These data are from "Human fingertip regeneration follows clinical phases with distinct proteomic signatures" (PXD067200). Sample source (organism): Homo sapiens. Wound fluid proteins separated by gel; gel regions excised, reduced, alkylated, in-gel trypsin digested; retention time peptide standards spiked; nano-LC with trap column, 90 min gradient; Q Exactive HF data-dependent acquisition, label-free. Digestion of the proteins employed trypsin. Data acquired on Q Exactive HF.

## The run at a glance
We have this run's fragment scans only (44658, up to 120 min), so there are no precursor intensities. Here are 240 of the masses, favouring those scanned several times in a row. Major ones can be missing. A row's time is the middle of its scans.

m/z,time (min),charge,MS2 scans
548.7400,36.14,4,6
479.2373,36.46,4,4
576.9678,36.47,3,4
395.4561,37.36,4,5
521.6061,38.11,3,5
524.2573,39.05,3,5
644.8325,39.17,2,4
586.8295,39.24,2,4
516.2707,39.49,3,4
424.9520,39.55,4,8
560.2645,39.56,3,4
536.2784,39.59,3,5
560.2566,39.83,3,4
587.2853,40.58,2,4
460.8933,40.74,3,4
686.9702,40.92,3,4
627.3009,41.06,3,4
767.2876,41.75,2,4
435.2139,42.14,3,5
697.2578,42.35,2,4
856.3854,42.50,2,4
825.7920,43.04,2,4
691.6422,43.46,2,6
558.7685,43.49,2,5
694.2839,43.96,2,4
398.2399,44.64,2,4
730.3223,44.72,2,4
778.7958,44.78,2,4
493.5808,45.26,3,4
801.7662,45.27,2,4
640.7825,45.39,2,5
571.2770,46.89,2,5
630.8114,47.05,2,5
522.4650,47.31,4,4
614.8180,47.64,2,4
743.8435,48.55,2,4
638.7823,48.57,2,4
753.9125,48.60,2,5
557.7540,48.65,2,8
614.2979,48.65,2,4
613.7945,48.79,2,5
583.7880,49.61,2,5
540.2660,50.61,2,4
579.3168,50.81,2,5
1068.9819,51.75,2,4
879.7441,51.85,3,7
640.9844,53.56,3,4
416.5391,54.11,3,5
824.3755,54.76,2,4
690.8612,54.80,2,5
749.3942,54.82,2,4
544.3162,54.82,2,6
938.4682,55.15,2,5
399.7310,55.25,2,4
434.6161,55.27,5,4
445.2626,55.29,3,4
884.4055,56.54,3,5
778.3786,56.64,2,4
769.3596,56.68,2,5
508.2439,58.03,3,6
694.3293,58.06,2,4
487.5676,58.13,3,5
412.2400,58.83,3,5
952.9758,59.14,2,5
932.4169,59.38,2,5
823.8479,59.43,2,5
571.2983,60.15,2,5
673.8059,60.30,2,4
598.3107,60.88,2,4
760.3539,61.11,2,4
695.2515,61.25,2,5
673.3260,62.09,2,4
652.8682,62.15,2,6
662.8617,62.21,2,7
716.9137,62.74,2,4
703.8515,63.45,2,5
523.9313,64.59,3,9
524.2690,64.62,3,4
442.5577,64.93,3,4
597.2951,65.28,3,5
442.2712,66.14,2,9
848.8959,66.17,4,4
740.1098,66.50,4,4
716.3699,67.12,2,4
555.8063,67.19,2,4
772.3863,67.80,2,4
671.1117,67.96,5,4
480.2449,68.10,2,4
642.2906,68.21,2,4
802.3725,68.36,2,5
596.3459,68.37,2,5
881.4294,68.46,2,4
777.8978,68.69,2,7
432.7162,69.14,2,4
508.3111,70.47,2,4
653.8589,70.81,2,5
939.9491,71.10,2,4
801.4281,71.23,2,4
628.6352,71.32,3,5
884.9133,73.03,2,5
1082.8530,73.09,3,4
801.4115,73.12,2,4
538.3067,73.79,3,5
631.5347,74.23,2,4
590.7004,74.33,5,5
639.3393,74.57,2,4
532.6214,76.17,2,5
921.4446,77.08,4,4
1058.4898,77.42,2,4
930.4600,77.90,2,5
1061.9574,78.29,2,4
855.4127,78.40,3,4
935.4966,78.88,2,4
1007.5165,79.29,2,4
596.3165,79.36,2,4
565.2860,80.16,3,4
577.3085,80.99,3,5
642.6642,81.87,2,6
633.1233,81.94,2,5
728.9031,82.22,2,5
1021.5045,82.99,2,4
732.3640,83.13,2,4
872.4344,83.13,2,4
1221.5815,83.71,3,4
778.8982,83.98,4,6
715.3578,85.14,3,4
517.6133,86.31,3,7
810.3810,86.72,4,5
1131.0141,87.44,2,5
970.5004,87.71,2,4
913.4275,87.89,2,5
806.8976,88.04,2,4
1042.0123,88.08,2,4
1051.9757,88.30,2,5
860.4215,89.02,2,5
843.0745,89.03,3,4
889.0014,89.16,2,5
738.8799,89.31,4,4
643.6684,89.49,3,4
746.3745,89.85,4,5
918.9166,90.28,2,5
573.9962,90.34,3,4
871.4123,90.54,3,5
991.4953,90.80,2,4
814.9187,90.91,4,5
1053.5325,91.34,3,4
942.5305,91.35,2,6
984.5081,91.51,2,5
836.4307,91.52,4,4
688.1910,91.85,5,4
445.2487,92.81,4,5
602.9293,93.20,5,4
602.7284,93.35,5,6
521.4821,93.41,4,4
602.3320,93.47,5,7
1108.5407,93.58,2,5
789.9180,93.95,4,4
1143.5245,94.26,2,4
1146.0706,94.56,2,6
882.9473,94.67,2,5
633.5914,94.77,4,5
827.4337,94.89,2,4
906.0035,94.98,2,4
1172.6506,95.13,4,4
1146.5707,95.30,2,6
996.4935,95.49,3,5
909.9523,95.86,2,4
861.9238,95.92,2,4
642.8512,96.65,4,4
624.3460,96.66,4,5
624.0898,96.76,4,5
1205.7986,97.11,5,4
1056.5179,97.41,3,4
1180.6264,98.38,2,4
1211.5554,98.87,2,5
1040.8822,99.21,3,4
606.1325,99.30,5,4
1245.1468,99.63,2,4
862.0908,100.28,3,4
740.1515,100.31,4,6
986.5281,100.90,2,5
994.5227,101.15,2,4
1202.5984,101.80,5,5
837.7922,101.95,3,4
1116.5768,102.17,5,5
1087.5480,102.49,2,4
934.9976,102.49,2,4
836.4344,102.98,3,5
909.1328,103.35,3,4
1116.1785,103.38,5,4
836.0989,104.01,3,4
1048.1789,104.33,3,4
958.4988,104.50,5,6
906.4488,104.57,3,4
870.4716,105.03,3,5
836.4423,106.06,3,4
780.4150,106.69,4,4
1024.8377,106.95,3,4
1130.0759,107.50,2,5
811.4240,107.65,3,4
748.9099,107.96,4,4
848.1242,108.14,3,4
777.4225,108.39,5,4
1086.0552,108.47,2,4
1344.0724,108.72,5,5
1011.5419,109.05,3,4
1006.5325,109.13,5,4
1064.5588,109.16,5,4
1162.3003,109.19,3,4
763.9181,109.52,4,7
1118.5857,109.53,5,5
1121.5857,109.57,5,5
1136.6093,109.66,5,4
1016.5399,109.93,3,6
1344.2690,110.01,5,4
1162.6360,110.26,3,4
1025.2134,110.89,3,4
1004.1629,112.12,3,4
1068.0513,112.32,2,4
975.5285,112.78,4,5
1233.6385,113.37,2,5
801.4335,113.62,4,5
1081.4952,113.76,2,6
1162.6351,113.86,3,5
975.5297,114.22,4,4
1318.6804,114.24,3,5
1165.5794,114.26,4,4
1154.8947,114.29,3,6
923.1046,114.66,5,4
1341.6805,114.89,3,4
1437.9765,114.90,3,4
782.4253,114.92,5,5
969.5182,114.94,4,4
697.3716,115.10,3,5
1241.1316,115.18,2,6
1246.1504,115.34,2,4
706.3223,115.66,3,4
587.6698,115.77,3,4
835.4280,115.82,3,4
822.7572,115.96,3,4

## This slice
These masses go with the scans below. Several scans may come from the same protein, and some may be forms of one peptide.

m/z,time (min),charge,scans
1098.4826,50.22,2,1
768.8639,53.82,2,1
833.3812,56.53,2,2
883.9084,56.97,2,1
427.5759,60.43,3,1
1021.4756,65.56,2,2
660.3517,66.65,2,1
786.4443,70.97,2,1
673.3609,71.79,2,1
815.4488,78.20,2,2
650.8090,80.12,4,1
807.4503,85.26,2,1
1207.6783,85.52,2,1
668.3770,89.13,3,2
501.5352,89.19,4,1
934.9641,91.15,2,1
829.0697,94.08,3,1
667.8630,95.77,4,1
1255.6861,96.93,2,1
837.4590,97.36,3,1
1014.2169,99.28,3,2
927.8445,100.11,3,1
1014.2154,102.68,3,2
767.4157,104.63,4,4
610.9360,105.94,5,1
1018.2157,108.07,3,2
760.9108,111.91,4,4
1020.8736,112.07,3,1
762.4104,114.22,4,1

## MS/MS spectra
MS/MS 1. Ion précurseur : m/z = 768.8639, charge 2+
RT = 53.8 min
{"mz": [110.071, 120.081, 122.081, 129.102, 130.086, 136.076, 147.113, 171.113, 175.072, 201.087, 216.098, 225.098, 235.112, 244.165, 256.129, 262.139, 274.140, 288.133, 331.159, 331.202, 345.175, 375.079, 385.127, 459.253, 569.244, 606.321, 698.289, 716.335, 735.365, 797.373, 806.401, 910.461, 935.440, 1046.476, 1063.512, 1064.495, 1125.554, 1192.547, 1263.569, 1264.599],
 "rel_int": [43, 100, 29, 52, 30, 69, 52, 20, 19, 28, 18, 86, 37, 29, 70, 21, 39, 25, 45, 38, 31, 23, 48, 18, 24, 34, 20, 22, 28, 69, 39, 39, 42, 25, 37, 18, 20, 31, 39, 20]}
Annotated peaks:
- immonium F, 120.081
- b3-H2O, 256.129
- y1-H2O, 129.102
- y1, 147.113
- y8, 935.440
- b3, 274.140
- y11, 1263.569
- y7, 806.401
- y3, 331.202
- y9, 1063.512
- y5, 606.321
- y10, 1192.547
- b4, 345.175
- y1-NH3, 130.086
- y2, 244.165
- y6, 735.365
- internal AE, 201.087
- y9-NH3, 1046.476
- y13-H2O²⁺, 716.335
- internal VA, 171.113
- b2, 175.072
- internal QS, 216.098
- y4, 459.253
ID: SSVAEQEAEFQSPK 0.99
Source protein: Inter-alpha-trypsin inhibitor heavy chain H4 (ITIH4, Q14624)

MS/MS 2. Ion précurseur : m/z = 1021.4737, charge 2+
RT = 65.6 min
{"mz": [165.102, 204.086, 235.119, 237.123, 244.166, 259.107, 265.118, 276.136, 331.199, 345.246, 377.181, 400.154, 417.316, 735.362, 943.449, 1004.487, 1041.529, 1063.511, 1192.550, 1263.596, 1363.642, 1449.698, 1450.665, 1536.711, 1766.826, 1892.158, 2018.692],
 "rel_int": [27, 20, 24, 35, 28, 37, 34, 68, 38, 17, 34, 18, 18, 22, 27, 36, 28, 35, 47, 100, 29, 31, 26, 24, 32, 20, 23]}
Compared with scan 1, the neutral mass is about 505.22 Da heavier. Shared peaks include that scan's y2, y3, y6, y9, y10 and y11.
Annotated peaks:
- y11, 1263.596
- b2, 276.136
- y10, 1192.550
- y3, 331.199
- b2-NH3, 259.107
- y9, 1063.511
- b3, 377.181
- y16, 1766.826
- y13, 1449.698
- y2, 244.166
- y14, 1536.711
- y6, 735.362
ID: FQTESSVAEQEAEFQSPK 0.99
Source protein: Inter-alpha-trypsin inhibitor heavy chain H4 (ITIH4, Q14624)

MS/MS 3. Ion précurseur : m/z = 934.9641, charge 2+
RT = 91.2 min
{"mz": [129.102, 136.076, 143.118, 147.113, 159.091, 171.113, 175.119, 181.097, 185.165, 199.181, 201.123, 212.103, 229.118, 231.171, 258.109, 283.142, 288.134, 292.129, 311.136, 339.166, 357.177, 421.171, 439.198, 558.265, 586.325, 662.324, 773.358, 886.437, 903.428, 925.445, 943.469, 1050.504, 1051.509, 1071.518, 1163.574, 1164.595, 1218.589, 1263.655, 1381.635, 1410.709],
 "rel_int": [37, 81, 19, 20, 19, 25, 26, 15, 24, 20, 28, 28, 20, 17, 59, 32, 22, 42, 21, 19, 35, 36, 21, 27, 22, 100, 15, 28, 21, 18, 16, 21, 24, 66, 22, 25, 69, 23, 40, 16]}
Annotated peaks:
- immonium Y, 136.076
- b12, 1218.589
- b11, 1071.518
- b13, 1381.635
- internal YQE, 421.171
- internal QEV, 357.177
- b9, 886.437
- b5, 558.265
- internal QFY, 439.198
- internal QEV-H2O, 339.166
- b10-H2O, 925.445
- y2, 231.171
- y13, 1410.709
- b10, 943.469
- b8, 773.358
ID: FSSHVGGTLGQFYQEVL 0.99
Source protein: Inter-alpha-trypsin inhibitor heavy chain H4 (ITIH4, Q14624)

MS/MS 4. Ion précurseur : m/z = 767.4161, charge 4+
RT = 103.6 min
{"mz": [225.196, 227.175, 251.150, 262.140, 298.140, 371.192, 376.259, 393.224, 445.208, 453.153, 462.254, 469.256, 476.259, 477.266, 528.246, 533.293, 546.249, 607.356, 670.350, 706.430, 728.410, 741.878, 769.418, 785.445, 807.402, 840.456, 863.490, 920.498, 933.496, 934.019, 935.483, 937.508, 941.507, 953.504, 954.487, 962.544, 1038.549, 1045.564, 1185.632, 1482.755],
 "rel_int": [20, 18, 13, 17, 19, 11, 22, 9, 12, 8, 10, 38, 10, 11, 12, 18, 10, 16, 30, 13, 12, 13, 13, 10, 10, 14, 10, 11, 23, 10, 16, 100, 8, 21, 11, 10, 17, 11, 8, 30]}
Annotated peaks: -
ID: no peptide assigned

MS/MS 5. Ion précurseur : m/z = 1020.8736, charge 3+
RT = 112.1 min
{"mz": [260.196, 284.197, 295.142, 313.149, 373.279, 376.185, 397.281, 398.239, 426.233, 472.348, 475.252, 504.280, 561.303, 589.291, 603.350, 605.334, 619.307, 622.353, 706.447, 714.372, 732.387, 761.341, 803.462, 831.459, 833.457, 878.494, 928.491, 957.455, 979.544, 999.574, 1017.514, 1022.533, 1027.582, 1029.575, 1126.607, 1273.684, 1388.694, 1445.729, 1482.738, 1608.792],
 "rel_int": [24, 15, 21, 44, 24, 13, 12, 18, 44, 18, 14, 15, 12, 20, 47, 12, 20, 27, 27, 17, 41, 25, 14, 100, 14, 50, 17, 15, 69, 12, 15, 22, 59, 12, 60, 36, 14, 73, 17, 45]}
Annotated peaks:
- b7, 831.459
- y13, 1445.729
- y9, 979.544
- y10, 1126.607
- b9, 1027.582
- y8, 878.494
- y14, 1608.792
- internal PTNL, 426.233
- internal PTN, 313.149
- b6, 732.387
- y11, 1273.684
- internal PVPTNL, 622.353
- y6, 706.447
- y3, 373.279
- y2, 260.196
- internal FF, 295.142
- b5, 619.307
- y4, 472.348
- b6-H2O, 714.372
- b4, 504.280
- y18²⁺, 1017.514
- y12, 1388.694
- y7-H2O, 803.462
- internal FDLV, 475.252
- internal FDL, 376.185
ID: VEKFDLVPVPTNLYGDFFTGDAYVILK 0.99
Source protein: Gelsolin (GSN, P06396)

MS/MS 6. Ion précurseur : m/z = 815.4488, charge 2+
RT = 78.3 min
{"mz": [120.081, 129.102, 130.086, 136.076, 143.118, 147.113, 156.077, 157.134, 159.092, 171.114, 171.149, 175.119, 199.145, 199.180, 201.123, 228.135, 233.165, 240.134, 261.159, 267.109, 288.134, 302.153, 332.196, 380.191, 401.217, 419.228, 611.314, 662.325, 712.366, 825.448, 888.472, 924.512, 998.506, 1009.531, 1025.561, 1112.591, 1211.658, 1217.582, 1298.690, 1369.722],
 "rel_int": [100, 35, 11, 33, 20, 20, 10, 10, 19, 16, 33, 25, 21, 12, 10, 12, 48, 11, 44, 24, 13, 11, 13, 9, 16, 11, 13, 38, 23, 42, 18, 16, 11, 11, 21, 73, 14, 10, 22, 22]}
Annotated peaks:
- immonium F, 120.081
- y9, 1112.591
- a2, 233.165
- b2, 261.159
- y6, 825.448
- immonium Y, 136.076
- y1, 175.119
- y5, 712.366
- y12, 1369.722
- y11, 1298.690
- y8, 1025.561
- b4-H2O, 401.217
- y7, 924.512
- y10, 1211.658
- y4, 611.314
- b3, 332.196
- b4, 419.228
- internal TV, 201.123
ID: FLASVSTVLTSK[Carboxymethyl]YR 0.70
Source protein: Hemoglobin subunit alpha (HBA1, P69905) (or a close relative), if the peptide is right

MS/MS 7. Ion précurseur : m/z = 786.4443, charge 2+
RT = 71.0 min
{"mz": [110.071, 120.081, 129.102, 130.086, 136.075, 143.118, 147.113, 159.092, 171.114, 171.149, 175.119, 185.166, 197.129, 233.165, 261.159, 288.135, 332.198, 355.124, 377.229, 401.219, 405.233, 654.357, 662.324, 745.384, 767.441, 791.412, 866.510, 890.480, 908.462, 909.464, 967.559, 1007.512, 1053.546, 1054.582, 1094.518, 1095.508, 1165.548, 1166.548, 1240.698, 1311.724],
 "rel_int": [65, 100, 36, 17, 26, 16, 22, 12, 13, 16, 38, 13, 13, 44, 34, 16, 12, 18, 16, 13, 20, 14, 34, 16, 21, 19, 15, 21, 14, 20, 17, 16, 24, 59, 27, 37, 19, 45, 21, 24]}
Annotated peaks:
- immonium F, 120.081
- y9, 1054.582
- a2, 233.165
- y1, 175.119
- b2, 261.159
- immonium Y, 136.075
- y12, 1311.724
- y11, 1240.698
- y6, 767.441
- y8, 967.559
- y7, 866.510
- y5, 654.357
- b4-H2O, 401.219
- b3, 332.198
ID: FLASVSTVLTSKYR 0.99
Source protein: Hemoglobin subunit alpha (HBA1, P69905) (or a close relative)

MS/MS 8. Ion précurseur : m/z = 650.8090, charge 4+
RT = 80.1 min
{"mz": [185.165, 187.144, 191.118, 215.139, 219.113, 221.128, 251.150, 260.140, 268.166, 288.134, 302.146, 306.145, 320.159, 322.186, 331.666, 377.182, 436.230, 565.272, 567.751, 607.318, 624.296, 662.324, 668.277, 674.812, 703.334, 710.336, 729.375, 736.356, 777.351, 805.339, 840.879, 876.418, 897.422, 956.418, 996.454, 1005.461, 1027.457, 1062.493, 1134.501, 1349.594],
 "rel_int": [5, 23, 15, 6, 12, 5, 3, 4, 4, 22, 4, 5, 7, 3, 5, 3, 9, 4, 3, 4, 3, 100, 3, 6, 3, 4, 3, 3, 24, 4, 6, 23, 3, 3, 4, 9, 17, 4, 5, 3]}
Annotated peaks:
- y5, 662.324
- y6, 777.351
- y7, 876.418
- internal FAS-H2O, 288.134
- internal AF-CO, 191.118
- internal AF, 219.113
- y3, 436.230
- y5²⁺, 331.666
- internal FAS, 306.145
- y4, 565.272
- y8-NH3, 996.454
- internal AFAS, 377.182
- y2, 322.186
- internal LH, 251.150
ID: GAFASLSELHC[Carbamidomethyl]DK[Carboxymethyl]LHVDPENFR 0.35
Source protein: Hemoglobin fetal subunit beta (P02081, Bos taurus) (or a close relative), a common contaminant, if the peptide is right

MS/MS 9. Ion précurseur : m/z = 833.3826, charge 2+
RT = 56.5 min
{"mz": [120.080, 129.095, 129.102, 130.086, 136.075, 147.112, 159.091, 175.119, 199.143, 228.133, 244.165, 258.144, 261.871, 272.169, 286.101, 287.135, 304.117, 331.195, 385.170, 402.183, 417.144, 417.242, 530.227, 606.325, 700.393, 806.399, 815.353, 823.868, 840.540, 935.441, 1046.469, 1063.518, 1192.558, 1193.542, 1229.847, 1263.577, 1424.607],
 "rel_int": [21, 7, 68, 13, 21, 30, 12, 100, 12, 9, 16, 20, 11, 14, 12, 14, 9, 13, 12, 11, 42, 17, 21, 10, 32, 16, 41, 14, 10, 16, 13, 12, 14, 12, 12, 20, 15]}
Relative to scan 1, this peptide measures about 129.04 Da heavier. Shared peaks include scan 1's y2, y3, y5, y7, y8, y9, y10 and y11. Moved by the same mass: scan 1's b2 to 304.117 (b3 here).
Annotated peaks:
- y1-H2O, 129.102
- y1, 147.112
- immonium F, 120.080
- y11, 1263.577
- internal SVA, 258.144
- y2, 244.165
- y7, 806.399
- y8, 935.441
- y10, 1192.558
- y3, 331.195
- y9-NH3, 1046.469
- y1-NH3, 130.086
- b4-H2O, 385.170
- y9, 1063.518
- b3-H2O, 286.101
- y5, 606.325
- b3, 304.117
ID: ESSVAEQEAEFQSPK 0.99
Source protein: Inter-alpha-trypsin inhibitor heavy chain H4 (ITIH4, Q14624)

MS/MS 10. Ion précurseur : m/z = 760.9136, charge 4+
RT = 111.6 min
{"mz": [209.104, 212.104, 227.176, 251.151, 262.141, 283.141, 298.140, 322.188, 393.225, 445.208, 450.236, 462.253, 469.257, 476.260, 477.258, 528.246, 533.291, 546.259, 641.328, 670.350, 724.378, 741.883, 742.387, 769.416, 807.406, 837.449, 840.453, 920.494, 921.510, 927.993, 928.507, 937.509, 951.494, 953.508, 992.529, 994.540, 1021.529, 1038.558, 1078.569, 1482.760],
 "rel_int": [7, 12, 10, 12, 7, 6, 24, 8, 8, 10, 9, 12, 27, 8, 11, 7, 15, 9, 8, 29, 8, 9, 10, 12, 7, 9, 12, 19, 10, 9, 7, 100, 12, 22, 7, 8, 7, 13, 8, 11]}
Annotated peaks: -
ID: not identified

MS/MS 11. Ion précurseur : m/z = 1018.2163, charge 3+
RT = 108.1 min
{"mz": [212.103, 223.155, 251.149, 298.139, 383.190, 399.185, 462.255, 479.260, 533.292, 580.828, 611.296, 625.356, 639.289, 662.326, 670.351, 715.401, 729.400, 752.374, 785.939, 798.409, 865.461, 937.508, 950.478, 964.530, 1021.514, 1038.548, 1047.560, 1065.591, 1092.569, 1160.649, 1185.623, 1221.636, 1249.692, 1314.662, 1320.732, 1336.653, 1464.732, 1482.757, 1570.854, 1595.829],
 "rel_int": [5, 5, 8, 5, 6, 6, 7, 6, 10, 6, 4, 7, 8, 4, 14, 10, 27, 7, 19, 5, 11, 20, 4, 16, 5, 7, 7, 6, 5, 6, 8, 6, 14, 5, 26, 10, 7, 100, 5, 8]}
Annotated peaks:
- y14, 1482.757
- b13²⁺, 729.400
- b12, 1320.732
- y9, 937.508
- b14²⁺, 785.939
- b8, 964.530
- b11, 1249.692
- y6, 670.351
- b7, 865.461
- y5, 533.292
- internal HL, 251.149
- y11, 1185.623
- y15, 1595.829
- b5, 639.289
- b6, 752.374
- b11²⁺, 625.356
- y14-H2O, 1464.732
- y10, 1038.548
- y4, 462.255
- b9-H2O, 1047.560
- b10-H2O, 1160.649
- b4, 479.260
- b10-H2O²⁺, 580.828
- internal PAE, 298.139
- y12, 1314.662
- internal HL-CO, 223.155
- a5, 611.296
ID: [Formyl]-LLSHC[Carbamidomethyl]LLVTLAAHLPAEFTPAVHASLDK 0.65 or LLS[Formyl]HC[Carbamidomethyl]LLVTLAAHLPAEFTPAVHASLDK 0.25
Source protein: Hemoglobin subunit alpha (HBA1, P69905) (or a close relative)

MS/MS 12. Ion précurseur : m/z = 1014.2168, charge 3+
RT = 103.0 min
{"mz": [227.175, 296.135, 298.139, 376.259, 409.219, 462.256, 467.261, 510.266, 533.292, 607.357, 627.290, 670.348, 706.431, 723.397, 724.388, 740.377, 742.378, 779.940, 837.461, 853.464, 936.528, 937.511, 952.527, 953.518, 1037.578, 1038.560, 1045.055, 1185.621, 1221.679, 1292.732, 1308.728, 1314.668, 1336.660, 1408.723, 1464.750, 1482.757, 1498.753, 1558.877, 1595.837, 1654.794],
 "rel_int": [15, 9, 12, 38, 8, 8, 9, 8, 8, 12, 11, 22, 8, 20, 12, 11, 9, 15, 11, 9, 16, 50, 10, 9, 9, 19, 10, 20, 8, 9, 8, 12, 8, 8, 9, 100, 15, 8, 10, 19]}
Annotated peaks:
- y14, 1482.757
- y9, 937.511
- y6, 670.348
- y11, 1185.621
- b13²⁺, 723.397
- y10, 1038.560
- b2, 227.175
- b14²⁺, 779.940
- y12, 1314.668
- internal PAE, 298.139
- b6, 740.377
- b5, 627.290
- b8, 952.527
- y20²⁺, 1045.055
- y15, 1595.837
- y14-H2O, 1464.750
- b7, 853.464
- internal HAS, 296.135
- b4, 467.261
- b12, 1308.728
- b14, 1558.877
- internal HASL, 409.219
- y4, 462.256
- y5, 533.292
ID: LLSH[Oxidation]C[Carbamidomethyl]LLVTLAAHLPAEFTPAVHASLDK 0.70
Source protein: Hemoglobin subunit alpha (HBA1, P69905) (or a close relative), if the peptide is right

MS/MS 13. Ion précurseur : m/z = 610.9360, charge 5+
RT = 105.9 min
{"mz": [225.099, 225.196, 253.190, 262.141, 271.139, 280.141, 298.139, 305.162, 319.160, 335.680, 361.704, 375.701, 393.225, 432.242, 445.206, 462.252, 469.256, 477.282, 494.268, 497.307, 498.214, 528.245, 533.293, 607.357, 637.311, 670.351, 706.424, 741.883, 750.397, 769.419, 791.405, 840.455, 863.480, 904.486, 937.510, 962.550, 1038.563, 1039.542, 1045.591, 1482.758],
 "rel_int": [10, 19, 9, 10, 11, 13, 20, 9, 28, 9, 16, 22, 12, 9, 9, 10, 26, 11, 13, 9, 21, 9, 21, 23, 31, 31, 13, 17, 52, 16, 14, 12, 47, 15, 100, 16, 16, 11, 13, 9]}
Annotated peaks:
- y9, 937.510
- b6, 750.397
- b7, 863.480
- b5, 637.311
- y6, 670.351
- b5²⁺, 319.160
- y9²⁺, 469.256
- b6²⁺, 375.701
- y5, 533.293
- internal LSHC[Carbamidomethyl], 498.214
- internal PAE, 298.139
- a2, 225.196
- y14²⁺, 741.883
- y10, 1038.563
- y7, 769.419
- b8, 962.550
- y25³⁺, 904.486
- b9-H2O, 1045.591
- internal AAH, 280.141
- internal LAAH, 393.225
- y8, 840.455
- b4, 477.282
- internal SH, 225.099
- y4, 462.252
- y2, 262.141
- internal PAEF, 445.206
- b2, 253.190
- b7²⁺, 432.242
- y14, 1482.758
- y6²⁺, 335.680
ID: [Delta:H(2)C(2)]-LLSHC[Carbamidomethyl]LLVTLAAHLPAEFTPAVHASLDK 0.90
Source protein: Hemoglobin subunit alpha (HBA1, P69905) (or a close relative)

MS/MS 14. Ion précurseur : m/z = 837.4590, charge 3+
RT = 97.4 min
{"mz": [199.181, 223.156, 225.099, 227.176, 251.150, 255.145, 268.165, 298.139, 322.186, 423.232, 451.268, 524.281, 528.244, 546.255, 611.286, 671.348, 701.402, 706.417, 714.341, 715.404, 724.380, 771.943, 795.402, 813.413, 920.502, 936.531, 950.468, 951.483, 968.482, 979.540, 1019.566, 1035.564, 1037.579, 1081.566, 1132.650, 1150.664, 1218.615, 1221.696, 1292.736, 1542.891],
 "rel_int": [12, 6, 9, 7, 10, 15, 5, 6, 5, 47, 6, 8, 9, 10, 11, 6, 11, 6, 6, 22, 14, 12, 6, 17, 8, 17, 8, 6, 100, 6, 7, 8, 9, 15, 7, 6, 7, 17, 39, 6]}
Annotated peaks:
- y9, 968.482
- y4, 423.232
- b12, 1292.736
- b13²⁺, 715.404
- b8, 936.531
- b11, 1221.696
- y2, 255.145
- y10, 1081.566
- b6, 724.380
- b14²⁺, 771.943
- a2, 199.181
- b5, 611.286
- internal HL, 251.150
- internal PAEFT, 546.255
- b9, 1037.579
- internal SH, 225.099
- y9-H2O, 950.468
- b17²⁺, 920.502
- b19-H2O²⁺, 1035.564
- y5, 524.281
- b9-H2O, 1019.566
- b2, 227.176
- y11, 1218.615
- b10-H2O, 1132.650
- internal PAE, 298.139
- internal HL-CO, 223.156
- b14, 1542.891
- b10, 1150.664
- b4, 451.268
- y6, 671.348
- internal PAV, 268.165
- internal AHL, 322.186
ID: LLSHC[Carbamidomethyl]LLVTLAAHLPAEFTPAVH 0.99
Source protein: Hemoglobin subunit alpha (HBA1, P69905) (or a close relative)

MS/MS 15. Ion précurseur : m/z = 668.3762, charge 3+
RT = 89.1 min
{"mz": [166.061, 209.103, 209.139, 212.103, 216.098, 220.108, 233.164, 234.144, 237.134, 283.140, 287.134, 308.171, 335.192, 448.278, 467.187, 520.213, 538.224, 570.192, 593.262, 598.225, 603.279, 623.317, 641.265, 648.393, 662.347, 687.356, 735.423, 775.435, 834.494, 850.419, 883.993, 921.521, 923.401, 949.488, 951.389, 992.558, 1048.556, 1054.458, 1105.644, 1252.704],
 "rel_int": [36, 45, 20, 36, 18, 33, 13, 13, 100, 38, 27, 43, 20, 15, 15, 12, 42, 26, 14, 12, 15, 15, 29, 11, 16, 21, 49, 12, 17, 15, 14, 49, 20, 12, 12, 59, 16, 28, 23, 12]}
Annotated peaks:
- b2, 237.134
- y10, 992.558
- y7, 735.423
- y9, 921.521
- internal HA, 209.103
- b3, 308.171
- y11, 1105.644
- y3, 335.192
- a2, 209.139
- y8, 834.494
- b6, 623.317
- y4, 448.278
- y17²⁺, 883.993
- y2, 234.144
- y12, 1252.704
- y6, 648.393
ID: VHASLDKFLASVSTVLTSK 0.99
Source protein: Hemoglobin subunit alpha (HBA1, P69905) (or a close relative)

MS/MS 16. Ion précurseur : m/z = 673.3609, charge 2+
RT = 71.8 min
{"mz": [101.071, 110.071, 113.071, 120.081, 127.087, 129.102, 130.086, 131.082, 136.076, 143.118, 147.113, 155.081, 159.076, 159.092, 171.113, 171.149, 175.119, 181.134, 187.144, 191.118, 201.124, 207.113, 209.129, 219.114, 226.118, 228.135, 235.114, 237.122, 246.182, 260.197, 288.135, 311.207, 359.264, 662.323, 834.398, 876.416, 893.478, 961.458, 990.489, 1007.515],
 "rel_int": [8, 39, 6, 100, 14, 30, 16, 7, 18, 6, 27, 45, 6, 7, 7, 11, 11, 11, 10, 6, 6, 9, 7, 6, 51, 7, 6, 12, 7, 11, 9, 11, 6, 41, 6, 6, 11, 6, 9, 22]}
Annotated peaks:
- immonium F, 120.081
- b3, 226.118
- b2, 155.081
- y1-H2O, 129.102
- y1, 147.113
- y9, 1007.515
- y1-NH3, 130.086
- a2, 127.087
- y2, 260.197
- y8, 893.478
- y9-NH3, 990.489
- internal LN, 228.135
- internal AF, 219.114
- y3, 359.264
- internal AF-CO, 191.118
ID: [Delta:H(2)C(2)]-AGALNSNDAFVLK 0.85
Source protein: Gelsolin (GSN, P06396)

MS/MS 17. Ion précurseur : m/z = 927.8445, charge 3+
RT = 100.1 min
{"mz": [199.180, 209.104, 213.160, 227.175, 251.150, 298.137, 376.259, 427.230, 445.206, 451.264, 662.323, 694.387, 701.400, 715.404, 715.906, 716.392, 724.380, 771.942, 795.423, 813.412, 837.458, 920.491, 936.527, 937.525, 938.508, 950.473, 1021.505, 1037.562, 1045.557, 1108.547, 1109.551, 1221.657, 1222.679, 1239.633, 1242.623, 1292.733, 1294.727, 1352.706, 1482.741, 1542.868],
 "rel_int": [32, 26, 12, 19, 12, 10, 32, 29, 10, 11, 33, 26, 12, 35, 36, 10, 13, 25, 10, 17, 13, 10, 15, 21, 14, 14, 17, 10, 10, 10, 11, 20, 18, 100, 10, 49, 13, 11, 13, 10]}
Relative to scan 14, the neutral mass is about 271.16 Da heavier. The peaks in common include that scan's b4, b6, b8, b9, b12, b13²⁺, b14 and b14²⁺. Shifted by that mass: that scan's y4 to 694.387 (y7 here), y5 to 795.423 (y8 here), y9 to 1239.633 (y12 here), y10 to 1352.706 (y13 here).
Annotated peaks:
- y12, 1239.633
- b12, 1292.733
- b13²⁺+i, 715.906
- b13²⁺, 715.404
- a2, 199.180
- y4, 427.230
- y7, 694.387
- internal AH, 209.104
- b14²⁺, 771.942
- b2, 227.175
- b8, 936.527
- b7, 837.458
- b6, 724.380
- internal LV, 213.160
- internal HL, 251.150
- b4, 451.264
- y13, 1352.706
- internal PAEF, 445.206
- b9, 1037.562
- b14, 1542.868
- y8, 795.423
- internal PAE, 298.137
ID: LLSHC[Carbamidomethyl]LLVTLAAHLPAEFTPAVHASL 0.90
Source protein: Hemoglobin subunit alpha (HBA1, P69905) (or a close relative)

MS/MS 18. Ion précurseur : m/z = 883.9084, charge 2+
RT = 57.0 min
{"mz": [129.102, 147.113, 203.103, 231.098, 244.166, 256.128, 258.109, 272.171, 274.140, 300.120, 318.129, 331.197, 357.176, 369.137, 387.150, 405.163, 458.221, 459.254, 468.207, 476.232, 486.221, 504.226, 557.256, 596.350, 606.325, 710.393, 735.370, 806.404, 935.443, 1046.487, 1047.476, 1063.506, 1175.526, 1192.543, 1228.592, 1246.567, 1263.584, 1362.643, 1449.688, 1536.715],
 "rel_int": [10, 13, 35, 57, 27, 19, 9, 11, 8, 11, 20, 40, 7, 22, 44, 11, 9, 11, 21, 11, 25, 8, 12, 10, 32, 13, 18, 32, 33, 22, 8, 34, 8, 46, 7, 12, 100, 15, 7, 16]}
Against scan 9, this peptide measures about 101.05 Da heavier. Shared peaks include scan 9's y2, y3, y5, y7, y8, y9, y10 and y11. Moved by the same mass: that scan's b3 to 405.163 (b4 here).
Annotated peaks:
- y11, 1263.584
- b2, 231.098
- y10, 1192.543
- b4-H2O, 387.150
- y3, 331.197
- a2, 203.103
- y9, 1063.506
- y8, 935.443
- y7, 806.404
- y5, 606.325
- y2, 244.166
- b5-H2O, 486.221
- y9-NH3, 1046.487
- b3, 318.129
- internal SSV-H2O, 256.128
- y6, 735.370
- y14, 1536.715
- y12, 1362.643
- y1, 147.113
- y11-NH3, 1246.567
- b6-H2O, 557.256
- b3-H2O, 300.120
- a5, 476.232
- y4, 459.254
- b4, 405.163
- y1-H2O, 129.102
- internal EQ, 258.109
- b5, 504.226
- y10-NH3, 1175.526
- internal SSV, 274.140
- y13, 1449.688
ID: TESSVAEQEAEFQSPK 0.99
Source protein: Inter-alpha-trypsin inhibitor heavy chain H4 (ITIH4, Q14624)

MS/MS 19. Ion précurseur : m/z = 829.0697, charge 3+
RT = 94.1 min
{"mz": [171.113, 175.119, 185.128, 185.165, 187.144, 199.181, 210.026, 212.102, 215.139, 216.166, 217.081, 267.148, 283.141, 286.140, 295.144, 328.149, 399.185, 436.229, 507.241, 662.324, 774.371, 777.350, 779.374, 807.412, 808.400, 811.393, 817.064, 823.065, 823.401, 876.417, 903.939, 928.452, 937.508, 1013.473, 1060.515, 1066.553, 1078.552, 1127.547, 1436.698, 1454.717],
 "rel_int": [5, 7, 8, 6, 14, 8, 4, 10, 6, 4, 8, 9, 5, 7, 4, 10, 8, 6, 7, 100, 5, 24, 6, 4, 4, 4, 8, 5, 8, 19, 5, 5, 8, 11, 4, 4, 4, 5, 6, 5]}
Annotated peaks:
- y5, 662.324
- y6, 777.350
- y7, 876.417
- y8, 1013.473
- parent-H2O³⁺+i, 823.401
- internal SE, 217.081
- y1, 175.119
- y8²⁺, 507.241
- y3, 436.229
- b13-H2O, 1454.717
- y4²⁺, 283.141
- parent-H2O³⁺, 823.065
ID: AFASLSELHC[Carbamidomethyl]DKLHVDPENFR 0.90
Source protein: Hemoglobin fetal subunit beta (P02081, Bos taurus) (or a close relative), a common contaminant

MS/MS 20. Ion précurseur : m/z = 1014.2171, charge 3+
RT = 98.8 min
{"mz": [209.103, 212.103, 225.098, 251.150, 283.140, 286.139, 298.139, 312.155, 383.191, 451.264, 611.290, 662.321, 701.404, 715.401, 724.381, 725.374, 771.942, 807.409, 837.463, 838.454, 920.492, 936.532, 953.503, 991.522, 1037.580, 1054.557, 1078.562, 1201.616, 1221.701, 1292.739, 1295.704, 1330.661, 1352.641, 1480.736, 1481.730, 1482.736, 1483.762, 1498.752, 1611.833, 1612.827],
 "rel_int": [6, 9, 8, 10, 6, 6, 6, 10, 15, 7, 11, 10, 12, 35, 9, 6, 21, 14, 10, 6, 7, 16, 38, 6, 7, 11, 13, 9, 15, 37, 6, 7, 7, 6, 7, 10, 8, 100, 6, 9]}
Annotated peaks:
- y14, 1498.752
- y9, 953.503
- b12, 1292.739
- b13²⁺, 715.401
- b14²⁺, 771.942
- b8, 936.532
- b11, 1221.701
- y10, 1054.557
- b5, 611.290
- y14-NH3+i, 1482.736
- b7, 837.463
- internal HL, 251.150
- b6, 724.381
- y11, 1201.616
- y15+i, 1612.827
- internal SH, 225.098
- b9, 1037.580
- y14-NH3, 1481.730
- b4, 451.264
- y12, 1330.661
- y15, 1611.833
- internal AH, 209.103
- y14-H2O, 1480.736
- internal PAE, 298.139
ID: LLSHC[Carbamidomethyl]LLVTLAAHLPAEFTPAVH[Oxidation]ASLDK 0.45 or LLSHC[Carbamidomethyl]LLVTLAAHLPAEFTP[Oxidation]AVHASLDK 0.25
Source protein: Hemoglobin subunit alpha (HBA1, P69905) (or a close relative), if the peptide is right

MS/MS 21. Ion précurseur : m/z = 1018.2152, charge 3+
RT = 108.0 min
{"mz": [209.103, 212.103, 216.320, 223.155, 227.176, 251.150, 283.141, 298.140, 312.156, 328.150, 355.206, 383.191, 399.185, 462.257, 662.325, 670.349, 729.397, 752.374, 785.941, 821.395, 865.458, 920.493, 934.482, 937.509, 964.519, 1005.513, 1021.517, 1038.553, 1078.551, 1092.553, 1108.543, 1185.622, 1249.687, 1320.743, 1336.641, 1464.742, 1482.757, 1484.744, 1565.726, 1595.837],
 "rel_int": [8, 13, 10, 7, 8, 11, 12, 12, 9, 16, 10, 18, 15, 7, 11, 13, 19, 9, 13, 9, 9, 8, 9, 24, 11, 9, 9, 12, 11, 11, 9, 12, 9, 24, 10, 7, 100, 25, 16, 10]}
Annotated peaks:
- y14, 1482.757
- b12, 1320.743
- y9, 937.509
- b13²⁺, 729.397
- b14²⁺, 785.941
- y6, 670.349
- y11, 1185.622
- internal PAE, 298.140
- y10, 1038.553
- b8, 964.519
- internal HL, 251.150
- y15, 1595.837
- b11, 1249.687
- b6, 752.374
- b7, 865.458
- internal AH, 209.103
- b2, 227.176
- y4, 462.257
- internal HL-CO, 223.155
- y14-H2O, 1464.742
ID: LLS[Formyl]HC[Carbamidomethyl]LLVTLAAHLPAEFTPAVHASLDK 0.35
Source protein: Hemoglobin subunit alpha (HBA1, P69905) (or a close relative), if the peptide is right

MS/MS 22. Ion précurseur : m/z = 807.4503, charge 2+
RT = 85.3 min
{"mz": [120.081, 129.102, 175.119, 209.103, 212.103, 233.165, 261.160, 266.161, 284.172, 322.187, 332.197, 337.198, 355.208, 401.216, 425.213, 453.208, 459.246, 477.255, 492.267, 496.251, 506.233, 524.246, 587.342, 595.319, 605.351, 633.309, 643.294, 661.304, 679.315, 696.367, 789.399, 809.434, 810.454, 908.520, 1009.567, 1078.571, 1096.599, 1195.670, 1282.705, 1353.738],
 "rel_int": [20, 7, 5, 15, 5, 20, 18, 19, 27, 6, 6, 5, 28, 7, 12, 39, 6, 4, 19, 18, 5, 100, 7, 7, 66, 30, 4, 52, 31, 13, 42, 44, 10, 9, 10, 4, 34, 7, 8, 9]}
Relative to scan 7, this peptide measures about 42.01 Da heavier. The peaks in common include that scan's b2, b3 and y1. Shifted by that mass: scan 7's y5 to 696.367, y7 to 908.520, y8 to 1009.567, y9 to 1096.599, y11 to 1282.705.
Annotated peaks:
- y9, 1096.599
- immonium F, 120.081
- a2, 233.165
- b2, 261.160
- y5, 696.367
- y8, 1009.567
- y7, 908.520
- y12, 1353.738
- y11, 1282.705
- y10, 1195.670
- y4, 595.319
- b4-H2O, 401.216
- b3, 332.197
- y1, 175.119
ID: FLASVSTVLTSK[Acetyl]YR 0.85
Source protein: Hemoglobin subunit alpha (HBA1, P69905) (or a close relative)

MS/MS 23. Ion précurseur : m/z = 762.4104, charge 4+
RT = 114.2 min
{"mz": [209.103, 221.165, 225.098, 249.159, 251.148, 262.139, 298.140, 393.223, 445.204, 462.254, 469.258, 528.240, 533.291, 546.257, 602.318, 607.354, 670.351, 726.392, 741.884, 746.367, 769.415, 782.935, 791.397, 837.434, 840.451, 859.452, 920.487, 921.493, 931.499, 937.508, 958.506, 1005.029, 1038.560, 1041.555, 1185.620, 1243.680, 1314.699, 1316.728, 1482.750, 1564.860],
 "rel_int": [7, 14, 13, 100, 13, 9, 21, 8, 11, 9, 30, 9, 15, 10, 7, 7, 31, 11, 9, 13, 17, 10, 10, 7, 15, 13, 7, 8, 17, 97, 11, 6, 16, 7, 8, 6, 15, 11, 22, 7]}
Annotated peaks: -
ID: none found

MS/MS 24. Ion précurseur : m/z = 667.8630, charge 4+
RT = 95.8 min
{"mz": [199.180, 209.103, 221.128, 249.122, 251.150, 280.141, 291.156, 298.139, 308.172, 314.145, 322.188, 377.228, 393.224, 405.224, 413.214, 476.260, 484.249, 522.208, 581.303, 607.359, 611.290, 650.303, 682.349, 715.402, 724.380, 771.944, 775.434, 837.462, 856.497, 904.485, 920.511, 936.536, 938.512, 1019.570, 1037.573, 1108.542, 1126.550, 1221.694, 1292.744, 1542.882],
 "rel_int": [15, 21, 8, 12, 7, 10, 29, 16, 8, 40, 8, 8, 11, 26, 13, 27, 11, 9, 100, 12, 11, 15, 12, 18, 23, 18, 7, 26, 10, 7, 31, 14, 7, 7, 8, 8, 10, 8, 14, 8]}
Relative to scan 17, this peptide measures about 113.09 Da lighter. The peaks in common include scan 17's b6, b7, b8, b9, b12, b13²⁺, b14 and b14²⁺. Moved by the same mass: that scan's y4 to 314.145 (y3 here), y7 to 581.303 (y6 here), y8 to 682.349 (y7 here), y12 to 1126.550 (y11 here).
Annotated peaks:
- y6, 581.303
- y3, 314.145
- b17²⁺, 920.511
- y6²⁺, 291.156
- internal PAVHA, 476.260
- b7, 837.462
- internal PAVH, 405.224
- b6, 724.380
- internal AH, 209.103
- b14²⁺, 771.944
- b13²⁺, 715.402
- internal PAE, 298.139
- a2, 199.180
- b12, 1292.744
- b8, 936.536
- y4, 413.214
- internal FT, 249.122
- y7, 682.349
- b5, 611.290
- y5, 484.249
- internal LAAH, 393.224
- internal AAH, 280.141
- y11, 1126.550
- b14, 1542.882
- y11-H2O, 1108.542
- internal AVH, 308.172
- internal FT-CO, 221.128
- internal AHL, 322.188
- b11, 1221.694
- b9, 1037.573
- internal HL, 251.150
- b9-H2O, 1019.570
ID: LLSHC[Carbamidomethyl]LLVTLAAHLPAEFTPAVHAS 0.99
Source protein: Hemoglobin subunit alpha (HBA1, P69905) (or a close relative)

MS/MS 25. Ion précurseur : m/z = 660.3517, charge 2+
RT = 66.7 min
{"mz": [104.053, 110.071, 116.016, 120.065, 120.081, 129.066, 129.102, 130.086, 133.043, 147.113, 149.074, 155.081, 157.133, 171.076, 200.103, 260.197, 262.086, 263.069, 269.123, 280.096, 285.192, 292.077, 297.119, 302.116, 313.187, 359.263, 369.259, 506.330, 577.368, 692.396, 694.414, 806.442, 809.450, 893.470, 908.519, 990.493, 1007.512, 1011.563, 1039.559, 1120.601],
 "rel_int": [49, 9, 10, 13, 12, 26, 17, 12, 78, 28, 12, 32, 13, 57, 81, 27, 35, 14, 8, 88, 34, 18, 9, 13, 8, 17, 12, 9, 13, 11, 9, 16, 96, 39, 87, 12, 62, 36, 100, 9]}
Compared with scan 16, the neutral mass is about 26.02 Da lighter. Recurring here: that scan's y1, y2, y3, y8 and y9. Moved by the same mass: scan 16's b2 to 129.066, b3 to 200.103.
Annotated peaks:
- b3, 200.103
- y9, 1007.512
- y8, 893.470
- a4, 285.192
- y1, 147.113
- y2, 260.197
- b2, 129.066
- y1-H2O, 129.102
- y3, 359.263
- y7, 806.442
- y5, 577.368
- y1-NH3, 130.086
- y9-NH3, 990.493
- immonium F, 120.081
- y6, 692.396
- y10, 1120.601
- y4, 506.330
- b4, 313.187
ID: AGALNSNDAFVLK 0.99
Source protein: Gelsolin (GSN, P06396)

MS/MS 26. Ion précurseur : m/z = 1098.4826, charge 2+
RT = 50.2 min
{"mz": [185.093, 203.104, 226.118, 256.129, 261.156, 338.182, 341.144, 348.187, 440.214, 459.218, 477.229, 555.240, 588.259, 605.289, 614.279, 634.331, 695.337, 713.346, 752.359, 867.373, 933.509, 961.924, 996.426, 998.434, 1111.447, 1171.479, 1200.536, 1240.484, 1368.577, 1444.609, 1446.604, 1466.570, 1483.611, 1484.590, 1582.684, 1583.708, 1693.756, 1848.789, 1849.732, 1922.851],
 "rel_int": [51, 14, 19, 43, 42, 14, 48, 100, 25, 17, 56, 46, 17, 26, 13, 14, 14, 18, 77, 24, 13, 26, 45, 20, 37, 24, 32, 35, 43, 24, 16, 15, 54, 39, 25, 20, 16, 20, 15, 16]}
Annotated peaks:
- y3, 348.187
- y6, 752.359
- y4, 477.229
- y12, 1483.611
- b2-H2O, 185.093
- internal PDQ, 341.144
- internal PDQVD, 555.240
- y8, 996.426
- b3-H2O, 256.129
- y11, 1368.577
- y2, 261.156
- y9, 1111.447
- y10, 1240.484
- b11, 1200.536
- y16²⁺, 961.924
- y5, 605.289
- y13, 1582.684
- internal PDQV, 440.214
- b13, 1444.609
- y7, 867.373
- b16, 1848.789
- b7, 713.346
- y5-NH3, 588.259
- y4-H2O, 459.218
- y16, 1922.851
- y12-NH3, 1466.570
- b2, 203.104
- b7-H2O, 695.337
- b6, 614.279
ID: TTAPDQVDKEDEDFQESNK 0.99
Source protein: Ceruloplasmin (CP, P00450)

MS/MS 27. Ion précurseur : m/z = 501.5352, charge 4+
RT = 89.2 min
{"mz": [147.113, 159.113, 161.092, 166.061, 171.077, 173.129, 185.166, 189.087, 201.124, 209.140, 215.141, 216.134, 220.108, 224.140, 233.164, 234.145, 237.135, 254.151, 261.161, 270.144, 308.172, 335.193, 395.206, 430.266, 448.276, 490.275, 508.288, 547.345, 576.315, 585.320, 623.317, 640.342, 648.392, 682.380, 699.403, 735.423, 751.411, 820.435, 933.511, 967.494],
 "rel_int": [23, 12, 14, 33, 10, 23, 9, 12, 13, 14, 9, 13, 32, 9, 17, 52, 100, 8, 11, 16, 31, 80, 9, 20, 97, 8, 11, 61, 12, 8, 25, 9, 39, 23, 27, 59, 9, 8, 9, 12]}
Same neutral mass as scan 15, in a different charge state and at about the same time. The peaks in common include that scan's b2, b3, b6, y2, y3, y4, y6 and y7.
Annotated peaks:
- b2, 237.135
- y4, 448.276
- y3, 335.193
- y5, 547.345
- y7, 735.423
- y2, 234.145
- y6, 648.392
- b3, 308.172
- b6, 623.317
- y1, 147.113
- internal SL-CO, 173.129
- y4-H2O, 430.266
- internal FL-CO, 233.164
- internal ST-CO, 161.092
- a2, 209.140
- y2-H2O, 216.134
- internal SL, 201.124
- b11-H2O²⁺, 576.315
- internal ST, 189.087
- internal FL, 261.161
- b5, 508.288
- internal ST-H2O, 171.077
- internal LT, 215.141
- b7, 751.411
- b4, 395.206
- b11²⁺, 585.320
- b5-H2O, 490.275
ID: VHASLDKFLASVSTVLTSK 0.99
Source protein: Hemoglobin subunit alpha (HBA1, P69905) (or a close relative)

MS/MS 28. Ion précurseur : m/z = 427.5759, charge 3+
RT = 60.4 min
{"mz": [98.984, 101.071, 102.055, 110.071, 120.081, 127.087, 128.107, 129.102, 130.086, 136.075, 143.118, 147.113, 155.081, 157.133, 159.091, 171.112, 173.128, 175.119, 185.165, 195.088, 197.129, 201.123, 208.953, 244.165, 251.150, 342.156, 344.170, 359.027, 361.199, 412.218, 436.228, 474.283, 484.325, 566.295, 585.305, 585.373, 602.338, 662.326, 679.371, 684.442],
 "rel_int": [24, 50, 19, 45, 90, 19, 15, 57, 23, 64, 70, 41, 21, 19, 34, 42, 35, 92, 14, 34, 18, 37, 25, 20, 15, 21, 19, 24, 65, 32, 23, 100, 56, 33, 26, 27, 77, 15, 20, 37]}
Annotated peaks:
- y3, 474.283
- y1, 175.119
- y4, 602.338
- y2, 361.199
- immonium Q, 101.071
- immonium W, 159.091
- b6, 566.295
- b4, 412.218
- b2, 155.081
- b7, 679.371
- a2, 127.087
- immonium E, 102.055
- y2-NH3, 344.170
ID: [Delta:H(2)C(2)]-AGKEPGLQIWR 0.70
Source protein: Gelsolin (GSN, P06396), if the peptide is right

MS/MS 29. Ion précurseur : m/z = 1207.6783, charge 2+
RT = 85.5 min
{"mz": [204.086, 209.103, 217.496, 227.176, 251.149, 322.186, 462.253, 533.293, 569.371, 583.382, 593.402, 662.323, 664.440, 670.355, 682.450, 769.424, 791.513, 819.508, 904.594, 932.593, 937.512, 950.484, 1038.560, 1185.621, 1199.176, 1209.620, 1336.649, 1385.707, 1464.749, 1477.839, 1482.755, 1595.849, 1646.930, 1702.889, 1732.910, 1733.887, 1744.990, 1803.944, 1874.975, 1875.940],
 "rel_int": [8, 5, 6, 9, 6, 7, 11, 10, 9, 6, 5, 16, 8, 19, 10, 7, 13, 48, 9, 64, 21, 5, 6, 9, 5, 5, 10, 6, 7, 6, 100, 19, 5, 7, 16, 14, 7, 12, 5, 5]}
Compared with scan 13, this peptide measures about 636.30 Da lighter. The peaks in common include that scan's y4, y5, y6, y7, y9, y10 and y14. Moved by the same mass: scan 13's b7 to 227.176 (b2 here).
Annotated peaks:
- y14, 1482.755
- b9, 932.593
- b8, 819.508
- y9, 937.512
- y6, 670.355
- y15, 1595.849
- y16, 1732.910
- a8, 791.513
- y17, 1803.944
- y4, 462.253
- y5, 533.293
- b7, 682.450
- y11, 1185.621
- b2, 227.176
- a9, 904.594
- b7-H2O, 664.440
- y7, 769.424
- b17, 1744.990
- y14-H2O, 1464.749
- internal AHL, 322.186
- y10, 1038.560
- internal HL, 251.149
- y13, 1385.707
- b14, 1477.839
- y18, 1874.975
- b6-H2O, 593.402
- internal AH, 209.103
- parent-NH3²⁺, 1199.176
ID: LLVTLAAHLPAEFTPAVHASLDK 0.99
Source protein: Hemoglobin subunit alpha (HBA1, P69905) (or a close relative)

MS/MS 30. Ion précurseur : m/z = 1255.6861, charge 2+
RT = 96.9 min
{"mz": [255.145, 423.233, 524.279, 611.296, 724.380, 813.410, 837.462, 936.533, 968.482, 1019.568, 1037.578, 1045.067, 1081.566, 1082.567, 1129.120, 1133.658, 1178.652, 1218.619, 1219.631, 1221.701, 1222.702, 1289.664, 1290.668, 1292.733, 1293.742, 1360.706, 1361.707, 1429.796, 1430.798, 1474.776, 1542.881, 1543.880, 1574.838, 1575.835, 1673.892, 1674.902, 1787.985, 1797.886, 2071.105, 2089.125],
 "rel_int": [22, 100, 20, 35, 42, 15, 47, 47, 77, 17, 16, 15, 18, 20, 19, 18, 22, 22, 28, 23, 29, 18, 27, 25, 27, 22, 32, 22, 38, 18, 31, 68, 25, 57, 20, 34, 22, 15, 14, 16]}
Same neutral mass as scan 14, at another charge and at about the same time. Recurring here: scan 14's b12, b14, y2, y4, y5, y9, y10 and y11.
Annotated peaks:
- y4, 423.233
- y9, 968.482
- b7, 837.462
- b8, 936.533
- b6, 724.380
- b13+i, 1430.798
- b5, 611.296
- y16+i, 1674.902
- y13+i, 1361.707
- b14, 1542.881
- b11+i, 1222.702
- y11+i, 1219.631
- y12+i, 1290.668
- b12+i, 1293.742
- y15, 1574.838
- b12, 1292.733
- b11, 1221.701
- y11, 1218.619
- y2, 255.145
- y13, 1360.706
- b13, 1429.796
- y10+i, 1082.567
- y16, 1673.892
- y5, 524.279
- y10, 1081.566
- y12, 1289.664
- b9-H2O, 1019.568
- b9, 1037.578
ID: LLSHC[Carbamidomethyl]LLVTLAAHLPAEFTPAVH 0.99
Source protein: Hemoglobin subunit alpha (HBA1, P69905) (or a close relative)

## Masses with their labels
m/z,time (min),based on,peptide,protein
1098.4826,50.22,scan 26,TTAPDQVDKEDEDFQESNK,CP
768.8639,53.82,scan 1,SSVAEQEAEFQSPK,ITIH4
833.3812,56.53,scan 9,ESSVAEQEAEFQSPK,ITIH4
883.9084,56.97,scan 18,TESSVAEQEAEFQSPK,ITIH4
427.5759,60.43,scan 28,[Delta:H(2)C(2)]-AGKEPGLQIWR (uncertain),"GSN, if the peptide is right"
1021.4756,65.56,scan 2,FQTESSVAEQEAEFQSPK,ITIH4
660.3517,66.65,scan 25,AGALNSNDAFVLK,GSN
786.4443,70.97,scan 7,FLASVSTVLTSKYR,HBA1 (or a close relative)
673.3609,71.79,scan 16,[Delta:H(2)C(2)]-AGALNSNDAFVLK,GSN
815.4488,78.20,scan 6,FLASVSTVLTSK[Carboxymethyl]YR (uncertain),"HBA1 (or a close relative), if the peptide is right"
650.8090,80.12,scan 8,GAFASLSELHC[Carbamidomethyl]DK[Carboxymethyl]LHVDPENFR (only a guess),"Hemoglobin fetal subunit beta (P02081) of Bos taurus (or a close relative), a contaminant, if the peptide is right"
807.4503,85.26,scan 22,FLASVSTVLTSK[Acetyl]YR,HBA1 (or a close relative)
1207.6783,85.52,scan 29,LLVTLAAHLPAEFTPAVHASLDK,HBA1 (or a close relative)
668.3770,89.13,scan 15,VHASLDKFLASVSTVLTSK,HBA1 (or a close relative)
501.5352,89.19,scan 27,VHASLDKFLASVSTVLTSK,HBA1 (or a close relative)
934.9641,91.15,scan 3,FSSHVGGTLGQFYQEVL,ITIH4
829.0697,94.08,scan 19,AFASLSELHC[Carbamidomethyl]DKLHVDPENFR,"Hemoglobin fetal subunit beta (P02081) of Bos taurus (or a close relative), a contaminant"
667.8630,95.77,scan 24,LLSHC[Carbamidomethyl]LLVTLAAHLPAEFTPAVHAS,HBA1 (or a close relative)
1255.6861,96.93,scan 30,LLSHC[Carbamidomethyl]LLVTLAAHLPAEFTPAVH,HBA1 (or a close relative)
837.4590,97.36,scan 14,LLSHC[Carbamidomethyl]LLVTLAAHLPAEFTPAVH,HBA1 (or a close relative)
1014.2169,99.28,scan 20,LLSHC[Carbamidomethyl]LLVTLAAHLPAEFTPAVH[Oxidation]ASLDK (only a guess),"HBA1 (or a close relative), if the peptide is right"
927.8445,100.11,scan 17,LLSHC[Carbamidomethyl]LLVTLAAHLPAEFTPAVHASL,HBA1 (or a close relative)
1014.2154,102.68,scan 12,LLSH[Oxidation]C[Carbamidomethyl]LLVTLAAHLPAEFTPAVHASLDK (uncertain),"HBA1 (or a close relative), if the peptide is right"
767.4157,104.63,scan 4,no label,-
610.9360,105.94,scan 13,[Delta:H(2)C(2)]-LLSHC[Carbamidomethyl]LLVTLAAHLPAEFTPAVHASLDK,HBA1 (or a close relative)
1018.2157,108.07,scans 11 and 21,[Formyl]-LLSHC[Carbamidomethyl]LLVTLAAHLPAEFTPAVHASLDK (site uncertain),HBA1 (or a close relative)
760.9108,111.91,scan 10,no label,-
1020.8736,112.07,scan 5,VEKFDLVPVPTNLYGDFFTGDAYVILK,GSN
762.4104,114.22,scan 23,no label,-

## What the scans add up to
- Scans 1, 2, 3, 9 and 18: 5 peptides of Inter-alpha-trypsin inhibitor heavy chain H4 (ITIH4, Q14624). These scans cover residues 520-537 and 867-883 of its 930 residues.
- Scans 5, 16 and 25: 2 peptides of Gelsolin (GSN, P06396). These scans cover residues 73-99 and 585-597 of its 782 residues. Scan 28 may belong here too.
- Scans 7, 11, 13, 14, 15, 17, 22, 24, 27, 29 and 30: 7 peptides of Hemoglobin subunit alpha (HBA1, P69905). These scans cover residues 101-142 of its 142 residues. Scans 6, 12, 20 and 21 may belong here too.